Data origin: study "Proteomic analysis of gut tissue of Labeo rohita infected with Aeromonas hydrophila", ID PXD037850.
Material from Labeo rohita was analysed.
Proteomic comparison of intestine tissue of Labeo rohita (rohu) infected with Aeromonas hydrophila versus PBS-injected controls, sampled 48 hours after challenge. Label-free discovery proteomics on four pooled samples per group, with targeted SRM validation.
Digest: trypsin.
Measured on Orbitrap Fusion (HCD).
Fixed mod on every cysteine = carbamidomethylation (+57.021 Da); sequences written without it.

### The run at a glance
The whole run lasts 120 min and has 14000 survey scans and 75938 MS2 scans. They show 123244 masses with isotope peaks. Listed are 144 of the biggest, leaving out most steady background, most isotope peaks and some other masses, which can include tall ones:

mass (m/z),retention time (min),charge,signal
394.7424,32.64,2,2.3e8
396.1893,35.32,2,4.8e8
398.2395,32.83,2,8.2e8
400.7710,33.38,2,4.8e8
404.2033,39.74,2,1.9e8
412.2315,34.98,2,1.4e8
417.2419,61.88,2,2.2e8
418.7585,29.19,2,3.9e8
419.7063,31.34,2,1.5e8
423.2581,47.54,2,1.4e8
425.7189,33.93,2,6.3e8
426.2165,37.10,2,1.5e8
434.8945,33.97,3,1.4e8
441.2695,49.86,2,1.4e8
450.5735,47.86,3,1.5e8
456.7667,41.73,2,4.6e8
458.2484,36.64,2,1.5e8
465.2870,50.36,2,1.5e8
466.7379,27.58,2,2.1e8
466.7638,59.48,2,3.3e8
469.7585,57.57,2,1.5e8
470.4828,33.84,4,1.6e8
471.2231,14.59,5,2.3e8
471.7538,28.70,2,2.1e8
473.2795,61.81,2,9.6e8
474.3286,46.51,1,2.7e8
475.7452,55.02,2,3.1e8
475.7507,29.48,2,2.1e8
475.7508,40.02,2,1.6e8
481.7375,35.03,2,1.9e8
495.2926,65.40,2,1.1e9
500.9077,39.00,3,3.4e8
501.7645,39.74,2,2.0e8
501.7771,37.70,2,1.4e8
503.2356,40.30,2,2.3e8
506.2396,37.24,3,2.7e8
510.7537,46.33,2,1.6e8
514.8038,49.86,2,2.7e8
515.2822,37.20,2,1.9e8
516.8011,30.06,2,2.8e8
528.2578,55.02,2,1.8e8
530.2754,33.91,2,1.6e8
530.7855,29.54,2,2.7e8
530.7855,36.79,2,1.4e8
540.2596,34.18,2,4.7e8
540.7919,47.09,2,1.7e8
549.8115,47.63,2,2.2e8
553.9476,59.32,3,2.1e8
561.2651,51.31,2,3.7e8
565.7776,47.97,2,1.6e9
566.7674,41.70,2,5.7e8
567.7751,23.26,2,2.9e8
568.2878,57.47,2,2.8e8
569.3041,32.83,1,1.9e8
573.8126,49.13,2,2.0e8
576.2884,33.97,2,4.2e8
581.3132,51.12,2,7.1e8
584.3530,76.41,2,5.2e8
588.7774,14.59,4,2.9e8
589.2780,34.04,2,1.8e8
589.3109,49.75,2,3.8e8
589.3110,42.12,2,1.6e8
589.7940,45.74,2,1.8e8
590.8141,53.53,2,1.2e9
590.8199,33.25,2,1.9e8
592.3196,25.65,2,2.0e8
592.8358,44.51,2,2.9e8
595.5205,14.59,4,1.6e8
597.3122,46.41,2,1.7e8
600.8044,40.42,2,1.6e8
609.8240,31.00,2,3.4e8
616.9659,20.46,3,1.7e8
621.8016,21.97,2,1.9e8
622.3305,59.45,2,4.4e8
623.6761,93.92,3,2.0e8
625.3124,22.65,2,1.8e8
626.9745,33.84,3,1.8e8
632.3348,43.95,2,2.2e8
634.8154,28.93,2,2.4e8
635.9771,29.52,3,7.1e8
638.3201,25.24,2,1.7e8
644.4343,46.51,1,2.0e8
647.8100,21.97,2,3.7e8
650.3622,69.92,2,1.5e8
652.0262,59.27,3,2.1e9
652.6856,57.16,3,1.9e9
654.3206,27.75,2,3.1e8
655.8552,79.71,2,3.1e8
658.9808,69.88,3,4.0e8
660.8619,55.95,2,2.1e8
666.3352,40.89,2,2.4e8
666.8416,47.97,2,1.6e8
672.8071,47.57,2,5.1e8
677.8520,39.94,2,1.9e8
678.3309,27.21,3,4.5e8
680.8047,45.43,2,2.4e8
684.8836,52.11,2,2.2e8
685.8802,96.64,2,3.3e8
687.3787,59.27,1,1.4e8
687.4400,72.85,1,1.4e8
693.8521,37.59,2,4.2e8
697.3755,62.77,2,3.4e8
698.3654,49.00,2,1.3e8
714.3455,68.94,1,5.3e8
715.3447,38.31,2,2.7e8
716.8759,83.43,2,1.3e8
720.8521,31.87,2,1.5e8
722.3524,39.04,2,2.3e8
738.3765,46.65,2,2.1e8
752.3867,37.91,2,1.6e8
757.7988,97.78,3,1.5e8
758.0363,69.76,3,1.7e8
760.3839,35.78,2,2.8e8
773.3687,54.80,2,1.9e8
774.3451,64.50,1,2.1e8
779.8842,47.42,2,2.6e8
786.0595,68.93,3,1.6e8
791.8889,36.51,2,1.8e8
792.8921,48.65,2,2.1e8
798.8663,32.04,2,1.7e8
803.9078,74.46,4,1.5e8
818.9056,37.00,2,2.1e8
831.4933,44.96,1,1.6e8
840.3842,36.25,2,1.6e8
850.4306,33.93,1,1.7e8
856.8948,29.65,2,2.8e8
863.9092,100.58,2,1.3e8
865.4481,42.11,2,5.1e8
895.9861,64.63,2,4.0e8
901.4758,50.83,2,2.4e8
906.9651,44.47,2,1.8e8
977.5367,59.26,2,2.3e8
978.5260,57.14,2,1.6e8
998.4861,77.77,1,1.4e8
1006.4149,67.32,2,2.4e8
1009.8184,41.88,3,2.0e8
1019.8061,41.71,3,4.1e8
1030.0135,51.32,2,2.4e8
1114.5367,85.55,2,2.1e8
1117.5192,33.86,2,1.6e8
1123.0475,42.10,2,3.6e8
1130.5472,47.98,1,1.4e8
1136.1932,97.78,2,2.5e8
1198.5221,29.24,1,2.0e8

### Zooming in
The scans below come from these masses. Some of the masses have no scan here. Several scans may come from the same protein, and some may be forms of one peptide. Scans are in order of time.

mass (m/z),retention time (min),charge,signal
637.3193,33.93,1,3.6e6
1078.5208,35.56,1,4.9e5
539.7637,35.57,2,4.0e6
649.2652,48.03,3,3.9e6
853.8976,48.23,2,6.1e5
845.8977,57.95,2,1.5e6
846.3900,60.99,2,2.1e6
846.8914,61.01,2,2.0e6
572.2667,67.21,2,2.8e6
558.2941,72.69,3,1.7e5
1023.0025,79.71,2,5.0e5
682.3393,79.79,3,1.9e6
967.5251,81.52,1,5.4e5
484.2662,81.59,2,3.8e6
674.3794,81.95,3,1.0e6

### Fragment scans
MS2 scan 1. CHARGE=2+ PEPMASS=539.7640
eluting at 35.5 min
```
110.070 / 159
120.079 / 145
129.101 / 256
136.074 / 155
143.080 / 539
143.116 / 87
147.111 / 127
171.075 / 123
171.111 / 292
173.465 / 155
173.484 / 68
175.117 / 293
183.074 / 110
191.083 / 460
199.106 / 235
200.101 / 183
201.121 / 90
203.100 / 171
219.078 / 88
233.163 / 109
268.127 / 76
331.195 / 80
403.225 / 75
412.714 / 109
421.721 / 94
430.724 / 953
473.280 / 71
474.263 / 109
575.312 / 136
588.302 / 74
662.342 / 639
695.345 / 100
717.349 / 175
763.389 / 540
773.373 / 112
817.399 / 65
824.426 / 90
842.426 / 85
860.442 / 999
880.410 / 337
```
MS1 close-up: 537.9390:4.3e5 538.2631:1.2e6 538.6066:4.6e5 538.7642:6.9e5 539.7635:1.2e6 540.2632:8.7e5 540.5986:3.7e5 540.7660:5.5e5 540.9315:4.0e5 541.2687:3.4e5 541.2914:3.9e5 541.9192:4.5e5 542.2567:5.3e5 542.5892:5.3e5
Peptide call: SMPTSTAIDR (confident)
Source protein: Phosphoglucomutase 5 (ROHU_026254, A0A498MBC1)
Labelled peaks:
171.111: int(PT-CO)
175.117: y1
191.083: a2
199.106: int(PT)
219.078: b2
403.225: y3
421.721: y8-H2O(2+)
430.724: y8(2+)
474.263: y4
575.312: y5
662.342: y6
763.389: y7
842.426: y8-H2O
860.442: y8

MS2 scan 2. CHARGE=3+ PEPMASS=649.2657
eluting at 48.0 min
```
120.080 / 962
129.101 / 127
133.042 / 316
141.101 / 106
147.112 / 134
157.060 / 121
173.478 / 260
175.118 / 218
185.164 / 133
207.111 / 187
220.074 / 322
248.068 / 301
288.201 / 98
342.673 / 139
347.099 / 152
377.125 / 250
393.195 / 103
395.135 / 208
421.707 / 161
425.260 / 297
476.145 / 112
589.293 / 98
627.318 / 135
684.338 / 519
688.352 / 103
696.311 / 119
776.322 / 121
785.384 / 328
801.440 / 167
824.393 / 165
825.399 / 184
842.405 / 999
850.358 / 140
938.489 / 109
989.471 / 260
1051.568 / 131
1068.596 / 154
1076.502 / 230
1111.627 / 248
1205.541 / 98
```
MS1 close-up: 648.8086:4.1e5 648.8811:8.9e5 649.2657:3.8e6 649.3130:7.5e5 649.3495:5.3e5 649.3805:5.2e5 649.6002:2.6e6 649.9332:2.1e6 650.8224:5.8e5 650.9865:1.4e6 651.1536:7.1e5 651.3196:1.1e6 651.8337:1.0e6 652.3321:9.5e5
Peptide call: CSFCGEESFGTGSDHIR (confident)
Source protein: Phosphoglucomutase 5 (ROHU_026254, A0A498MBC1)
Labelled peaks:
120.080: immonium F
133.042: a1
175.118: y1
220.074: a2
248.068: b2
288.201: y2
342.673: y6(2+)
347.099: int(CGE)
377.125: b3-H2O
393.195: y7(2+)
395.135: b3
421.707: y8(2+)
425.260: y3
476.145: int(CGEE)
627.318: y5
684.338: y6
696.311: y13(2+)
776.322: y14(2+)
785.384: y7
824.393: y8-H2O
842.405: y8
989.471: y9
1076.502: y10
1205.541: y11

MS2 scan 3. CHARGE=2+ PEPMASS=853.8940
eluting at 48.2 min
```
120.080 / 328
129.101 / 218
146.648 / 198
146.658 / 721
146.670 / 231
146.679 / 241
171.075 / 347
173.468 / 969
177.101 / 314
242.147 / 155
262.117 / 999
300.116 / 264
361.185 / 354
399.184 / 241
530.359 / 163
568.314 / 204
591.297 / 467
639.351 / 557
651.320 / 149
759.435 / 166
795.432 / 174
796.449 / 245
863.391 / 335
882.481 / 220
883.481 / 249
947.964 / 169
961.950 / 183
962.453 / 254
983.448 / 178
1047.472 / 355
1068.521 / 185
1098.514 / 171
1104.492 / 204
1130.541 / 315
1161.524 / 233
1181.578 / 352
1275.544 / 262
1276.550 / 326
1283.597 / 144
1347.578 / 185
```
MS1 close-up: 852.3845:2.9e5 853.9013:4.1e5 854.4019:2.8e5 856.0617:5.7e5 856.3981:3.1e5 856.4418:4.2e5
Peptide call: FNVANGGPSPDTVM[+15.9949]ER (confident)
Source protein: Phosphoglucomutase 5 (ROHU_026254, A0A498MBC1)
Labelled peaks:
120.080: immonium F
262.117: b2
300.116: int(SPD)
361.185: b3
651.320: y5
863.391: y7
1047.472: y9
1104.492: y10
1161.524: y11
1275.544: y12
1276.550: y12 13C

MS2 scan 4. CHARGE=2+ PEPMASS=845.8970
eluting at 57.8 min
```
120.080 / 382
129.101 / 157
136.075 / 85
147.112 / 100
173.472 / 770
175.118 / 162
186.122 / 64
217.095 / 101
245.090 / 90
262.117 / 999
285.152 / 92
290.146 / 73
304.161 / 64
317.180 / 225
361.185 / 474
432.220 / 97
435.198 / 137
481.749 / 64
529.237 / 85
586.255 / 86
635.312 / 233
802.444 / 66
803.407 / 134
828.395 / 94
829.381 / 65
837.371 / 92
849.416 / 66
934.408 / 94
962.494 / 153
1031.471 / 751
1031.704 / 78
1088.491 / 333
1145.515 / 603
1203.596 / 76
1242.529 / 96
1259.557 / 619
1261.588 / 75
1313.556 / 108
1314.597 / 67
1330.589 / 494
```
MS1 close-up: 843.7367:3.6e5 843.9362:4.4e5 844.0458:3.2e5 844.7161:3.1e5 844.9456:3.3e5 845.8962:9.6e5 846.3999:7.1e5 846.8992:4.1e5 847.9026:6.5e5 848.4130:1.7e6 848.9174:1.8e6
Against scan 3, this peptide measures about 15.99 Da lighter. Shared peaks include that scan's b2 and b3. Shifted by that mass: that scan's y5 to 635.312, y9 to 1031.471, y10 to 1088.491, y11 to 1145.515, y12 to 1259.557.
Peptide call: FNVANGGPSPDTVMER (confident)
Source protein: Phosphoglucomutase 5 (ROHU_026254, A0A498MBC1)
Labelled peaks:
120.080: immonium F
175.118: y1
245.090: b2-NH3
262.117: b2
285.152: int(NVA)
304.161: y2
361.185: b3
432.220: b4
435.198: y3
529.237: b5-NH3
586.255: b6-NH3
635.312: y5
829.381: y7-H2O
837.371: parent-NH3(2+)
1031.471: y9
1088.491: y10
1145.515: y11
1242.529: y12-NH3
1259.557: y12
1313.556: y13-NH3
1330.589: y13

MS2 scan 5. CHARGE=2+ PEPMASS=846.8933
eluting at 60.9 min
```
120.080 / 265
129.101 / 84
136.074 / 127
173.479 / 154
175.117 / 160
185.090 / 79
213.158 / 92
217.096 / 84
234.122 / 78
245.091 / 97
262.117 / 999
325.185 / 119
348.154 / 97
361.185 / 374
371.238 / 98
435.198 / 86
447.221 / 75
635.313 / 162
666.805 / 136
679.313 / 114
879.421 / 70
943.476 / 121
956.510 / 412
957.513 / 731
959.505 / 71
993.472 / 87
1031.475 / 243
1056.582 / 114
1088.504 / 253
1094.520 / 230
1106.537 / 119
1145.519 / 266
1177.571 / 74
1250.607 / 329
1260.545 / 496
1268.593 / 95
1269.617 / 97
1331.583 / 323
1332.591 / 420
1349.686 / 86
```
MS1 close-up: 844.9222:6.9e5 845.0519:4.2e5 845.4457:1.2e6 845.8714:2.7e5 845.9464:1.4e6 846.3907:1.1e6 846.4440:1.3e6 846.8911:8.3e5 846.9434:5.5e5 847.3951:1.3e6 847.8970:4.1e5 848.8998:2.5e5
Peptide call: FNVAN[+0.9840]GGPSPDTVMER via the M+1 peak (probable)
Source protein: Phosphoglucomutase 5 (ROHU_026254, A0A498MBC1)
Labelled peaks:
120.080: immonium F
175.117: y1
185.090: int(PS)
234.122: a2
245.091: b2-NH3
262.117: b2
361.185: b3
435.198: y3
635.313: y5
1031.475: y9
1088.504: y10
1145.519: y11
1260.545: y12
1331.583: y13
1332.591: y13 13C

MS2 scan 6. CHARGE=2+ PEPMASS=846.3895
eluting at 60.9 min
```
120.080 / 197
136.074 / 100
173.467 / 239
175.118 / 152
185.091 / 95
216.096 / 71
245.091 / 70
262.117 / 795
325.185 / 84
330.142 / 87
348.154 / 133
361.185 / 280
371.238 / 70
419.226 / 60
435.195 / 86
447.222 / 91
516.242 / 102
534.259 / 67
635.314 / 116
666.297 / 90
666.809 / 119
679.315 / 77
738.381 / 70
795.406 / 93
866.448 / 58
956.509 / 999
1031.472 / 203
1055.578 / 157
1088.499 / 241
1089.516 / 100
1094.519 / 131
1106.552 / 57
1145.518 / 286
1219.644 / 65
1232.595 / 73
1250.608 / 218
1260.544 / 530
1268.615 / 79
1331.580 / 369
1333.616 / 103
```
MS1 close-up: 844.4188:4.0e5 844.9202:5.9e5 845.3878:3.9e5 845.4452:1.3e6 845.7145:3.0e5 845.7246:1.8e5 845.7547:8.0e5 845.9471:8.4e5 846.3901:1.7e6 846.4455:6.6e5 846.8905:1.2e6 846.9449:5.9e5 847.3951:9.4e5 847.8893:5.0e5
Against scan 4, this peptide measures about 0.98 Da heavier. Shared peaks include scan 4's b2, b3, y1, y3, y5, y9, y10 and y11. Moved by the same mass: that scan's y12 to 1260.544, y13 to 1331.580.
Peptide call: FNVAN[+0.9840]GGPSPDTVMER (confident)
Source protein: Phosphoglucomutase 5 (ROHU_026254, A0A498MBC1)
Labelled peaks:
120.080: immonium F
175.118: y1
185.091: int(PS)
245.091: b2-NH3
262.117: b2
361.185: b3
435.195: y3
516.242: y9(2+)
635.314: y5
666.297: y13(2+)
1031.472: y9
1088.499: y10
1145.518: y11
1260.544: y12
1331.580: y13

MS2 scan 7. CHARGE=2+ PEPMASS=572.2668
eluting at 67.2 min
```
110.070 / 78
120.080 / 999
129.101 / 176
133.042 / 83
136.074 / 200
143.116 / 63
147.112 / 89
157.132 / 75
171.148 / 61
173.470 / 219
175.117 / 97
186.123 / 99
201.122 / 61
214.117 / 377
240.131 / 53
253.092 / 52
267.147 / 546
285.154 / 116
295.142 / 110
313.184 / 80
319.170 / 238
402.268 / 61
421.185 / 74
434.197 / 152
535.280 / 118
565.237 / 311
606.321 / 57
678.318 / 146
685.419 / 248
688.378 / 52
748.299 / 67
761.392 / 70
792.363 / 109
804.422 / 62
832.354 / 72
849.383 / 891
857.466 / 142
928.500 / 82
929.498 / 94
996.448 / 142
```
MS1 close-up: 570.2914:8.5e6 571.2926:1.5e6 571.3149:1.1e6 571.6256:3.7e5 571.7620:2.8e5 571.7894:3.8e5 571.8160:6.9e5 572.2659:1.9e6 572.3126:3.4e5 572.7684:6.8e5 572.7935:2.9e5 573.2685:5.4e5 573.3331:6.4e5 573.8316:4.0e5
Peptide call: FFGNLMDSGR (confident)
Source protein: Phosphoglucomutase 5 (ROHU_026254, A0A498MBC1)
Labelled peaks:
120.080: immonium F
175.117: y1
267.147: a2
285.154: int(GNL)
295.142: b2
319.170: y3
434.197: y4
565.237: y5
678.318: y6
792.363: y7
832.354: y8-NH3
849.383: y8
996.448: y9

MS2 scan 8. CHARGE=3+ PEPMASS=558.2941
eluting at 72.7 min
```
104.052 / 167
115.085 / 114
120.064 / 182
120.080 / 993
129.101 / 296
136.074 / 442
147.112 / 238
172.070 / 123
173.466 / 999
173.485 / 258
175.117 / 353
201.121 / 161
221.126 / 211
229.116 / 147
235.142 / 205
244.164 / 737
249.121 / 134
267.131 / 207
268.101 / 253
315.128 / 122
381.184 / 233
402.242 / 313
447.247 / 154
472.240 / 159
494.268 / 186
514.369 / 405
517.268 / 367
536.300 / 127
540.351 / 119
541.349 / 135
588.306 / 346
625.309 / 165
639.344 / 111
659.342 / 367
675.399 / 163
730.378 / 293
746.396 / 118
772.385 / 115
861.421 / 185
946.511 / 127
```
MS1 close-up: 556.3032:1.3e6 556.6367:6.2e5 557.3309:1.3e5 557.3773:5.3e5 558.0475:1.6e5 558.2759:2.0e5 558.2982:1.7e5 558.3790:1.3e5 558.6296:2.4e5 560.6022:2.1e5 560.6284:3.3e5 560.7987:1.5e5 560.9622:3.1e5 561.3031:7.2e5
Peptide call: AATEVIVQMAAAN[+0.9840]GIGR (confident)
Source protein: Phosphoglucomutase 5 (ROHU_026254, A0A498MBC1)
Labelled peaks:
104.052: immonium M
115.085: a2
175.117: y1
315.128: int(AAN[+0.9840]G)
402.242: y4
472.240: b5
517.268: y5
588.306: y6
659.342: y7
730.378: y8
861.421: y9

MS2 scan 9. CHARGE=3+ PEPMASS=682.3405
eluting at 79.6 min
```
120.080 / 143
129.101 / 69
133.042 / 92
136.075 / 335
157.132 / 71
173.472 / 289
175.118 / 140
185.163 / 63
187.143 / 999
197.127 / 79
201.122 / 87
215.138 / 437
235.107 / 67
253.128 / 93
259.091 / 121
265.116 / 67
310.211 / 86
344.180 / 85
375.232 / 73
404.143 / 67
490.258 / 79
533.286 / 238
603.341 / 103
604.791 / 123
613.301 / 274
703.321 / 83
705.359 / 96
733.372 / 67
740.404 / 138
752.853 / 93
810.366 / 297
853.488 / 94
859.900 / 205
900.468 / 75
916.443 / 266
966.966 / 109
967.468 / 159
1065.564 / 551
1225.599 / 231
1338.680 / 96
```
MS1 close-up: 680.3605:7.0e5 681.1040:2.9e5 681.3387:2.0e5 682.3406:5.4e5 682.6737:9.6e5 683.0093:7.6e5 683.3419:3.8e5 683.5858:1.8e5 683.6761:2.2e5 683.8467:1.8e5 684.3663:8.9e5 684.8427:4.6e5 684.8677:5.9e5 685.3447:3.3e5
Peptide call: TLEEYAICPDLHIDLSR (confident)
Source protein: Phosphoglucomutase 5 (ROHU_026254, A0A498MBC1)
Labelled peaks:
133.042: immonium C(cam)
136.075: immonium Y
175.118: y1
187.143: a2
197.127: b2-H2O
201.122: int(LS)
215.138: b2
235.107: int(YA)
259.091: int(EE)
344.180: b3
375.232: y3
490.258: y4
533.286: y9(2+)
603.341: y5
604.791: y10-NH3(2+)
613.301: y10(2+)
705.359: y12(2+)
740.404: y6
853.488: y7
1065.564: y9
1225.599: y10
1338.680: y11

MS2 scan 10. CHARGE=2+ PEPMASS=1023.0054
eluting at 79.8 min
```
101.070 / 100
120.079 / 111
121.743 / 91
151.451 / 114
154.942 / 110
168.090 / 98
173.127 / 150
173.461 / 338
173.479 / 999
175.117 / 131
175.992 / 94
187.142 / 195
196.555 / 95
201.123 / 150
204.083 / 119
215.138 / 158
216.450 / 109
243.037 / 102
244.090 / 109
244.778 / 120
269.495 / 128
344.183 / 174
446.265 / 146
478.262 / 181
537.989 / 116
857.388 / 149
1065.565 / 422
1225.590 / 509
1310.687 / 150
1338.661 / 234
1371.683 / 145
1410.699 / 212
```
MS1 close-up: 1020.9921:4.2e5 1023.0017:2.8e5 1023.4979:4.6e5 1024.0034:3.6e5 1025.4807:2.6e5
Same neutral mass as scan 9, in a different charge state and at about the same time. Shared peaks include that scan's b2, b3, y1, y9, y10 and y11.
Peptide call: TLEEYAICPDLHIDLSR (probable)
Source protein: Phosphoglucomutase 5 (ROHU_026254, A0A498MBC1)
Labelled peaks:
175.117: y1
187.142: a2
215.138: b2
344.183: b3
1065.565: y9
1225.590: y10
1338.661: y11

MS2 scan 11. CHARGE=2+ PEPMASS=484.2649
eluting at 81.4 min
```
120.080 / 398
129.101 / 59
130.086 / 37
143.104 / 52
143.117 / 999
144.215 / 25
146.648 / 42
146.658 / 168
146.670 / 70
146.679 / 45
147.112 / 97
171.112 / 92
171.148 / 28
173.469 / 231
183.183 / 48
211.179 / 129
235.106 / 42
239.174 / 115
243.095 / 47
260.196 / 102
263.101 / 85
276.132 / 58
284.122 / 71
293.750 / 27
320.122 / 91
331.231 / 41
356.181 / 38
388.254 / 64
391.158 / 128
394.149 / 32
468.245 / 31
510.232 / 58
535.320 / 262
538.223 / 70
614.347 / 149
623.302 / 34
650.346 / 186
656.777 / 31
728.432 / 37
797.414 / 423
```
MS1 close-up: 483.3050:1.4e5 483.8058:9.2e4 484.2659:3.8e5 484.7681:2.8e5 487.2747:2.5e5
Peptide call: GIFDFGAIK (confident)
Source protein: Phosphoglucomutase 5 (ROHU_026254, A0A498MBC1)
Labelled peaks:
120.080: immonium F
129.101: y1-H2O
130.086: y1-NH3
143.117: a2
147.112: y1
171.112: b2
235.106: int(FD-CO)
260.196: y2
263.101: int(FD)
276.132: int(FGA)
320.122: int(DFG)
331.231: y3
388.254: y4
391.158: int(DFGA)
535.320: y5
650.346: y6
797.414: y7

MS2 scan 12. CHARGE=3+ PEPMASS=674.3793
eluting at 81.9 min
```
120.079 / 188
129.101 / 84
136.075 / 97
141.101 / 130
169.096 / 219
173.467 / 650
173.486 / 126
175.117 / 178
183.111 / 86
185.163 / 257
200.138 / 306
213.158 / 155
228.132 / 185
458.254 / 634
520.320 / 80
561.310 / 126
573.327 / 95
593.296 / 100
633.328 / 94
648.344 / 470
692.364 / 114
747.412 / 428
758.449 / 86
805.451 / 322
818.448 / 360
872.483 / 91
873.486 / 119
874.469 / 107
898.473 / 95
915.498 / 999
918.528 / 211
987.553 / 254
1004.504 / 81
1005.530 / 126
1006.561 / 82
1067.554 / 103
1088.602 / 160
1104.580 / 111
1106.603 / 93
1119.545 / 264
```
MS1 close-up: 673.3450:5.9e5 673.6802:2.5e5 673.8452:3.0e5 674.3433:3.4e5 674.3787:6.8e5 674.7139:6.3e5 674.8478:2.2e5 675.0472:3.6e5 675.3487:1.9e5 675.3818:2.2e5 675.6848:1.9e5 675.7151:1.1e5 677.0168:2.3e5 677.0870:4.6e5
Peptide call: LVIGHN[+0.9840]GILSTPAVSCIIR (probable)
Source protein: Phosphoglucomutase 5 (ROHU_026254, A0A498MBC1)
Labelled peaks:
141.101: int(PA-CO)
169.096: int(PA)
175.117: y1
185.163: a2
213.158: b2
458.254: y8(2+)
520.320: b5
561.310: y4
648.344: y5
692.364: b7
747.412: y6
805.451: b8
818.448: y7
898.473: y8-NH3
915.498: y8
918.528: b9
987.553: b10-H2O
1088.602: b11-H2O
1106.603: b11

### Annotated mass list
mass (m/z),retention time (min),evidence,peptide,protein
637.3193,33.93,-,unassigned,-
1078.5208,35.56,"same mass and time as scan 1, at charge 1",SMPTSTAIDR,Phosphoglucomutase 5 (A0A498MBC1)
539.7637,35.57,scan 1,SMPTSTAIDR,Phosphoglucomutase 5 (A0A498MBC1)
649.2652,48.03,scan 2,CSFCGEESFGTGSDHIR,Phosphoglucomutase 5 (A0A498MBC1)
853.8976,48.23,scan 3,FNVANGGPSPDTVM[+15.9949]ER,Phosphoglucomutase 5 (A0A498MBC1)
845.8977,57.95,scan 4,FNVANGGPSPDTVMER,Phosphoglucomutase 5 (A0A498MBC1)
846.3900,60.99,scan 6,FNVAN[+0.9840]GGPSPDTVMER,Phosphoglucomutase 5 (A0A498MBC1)
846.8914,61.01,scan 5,FNVAN[+0.9840]GGPSPDTVMER via the M+1 peak,Phosphoglucomutase 5 (A0A498MBC1)
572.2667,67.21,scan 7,FFGNLMDSGR,Phosphoglucomutase 5 (A0A498MBC1)
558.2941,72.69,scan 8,AATEVIVQMAAAN[+0.9840]GIGR,Phosphoglucomutase 5 (A0A498MBC1)
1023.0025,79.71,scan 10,TLEEYAICPDLHIDLSR,Phosphoglucomutase 5 (A0A498MBC1)
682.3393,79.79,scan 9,TLEEYAICPDLHIDLSR,Phosphoglucomutase 5 (A0A498MBC1)
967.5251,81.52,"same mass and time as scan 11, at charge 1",GIFDFGAIK,Phosphoglucomutase 5 (A0A498MBC1)
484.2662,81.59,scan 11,GIFDFGAIK,Phosphoglucomutase 5 (A0A498MBC1)
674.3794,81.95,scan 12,LVIGHN[+0.9840]GILSTPAVSCIIR,Phosphoglucomutase 5 (A0A498MBC1)

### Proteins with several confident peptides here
- Scans 1, 2, 3, 4, 5, 6, 7, 8, 9, 10, 11 and 12: 8 peptides of Phosphoglucomutase 5 (ROHU_026254, A0A498MBC1). These scans cover residues 73-108, 135-150, 157-173, 205-213, 338-347 and 365-391 of its 567 residues.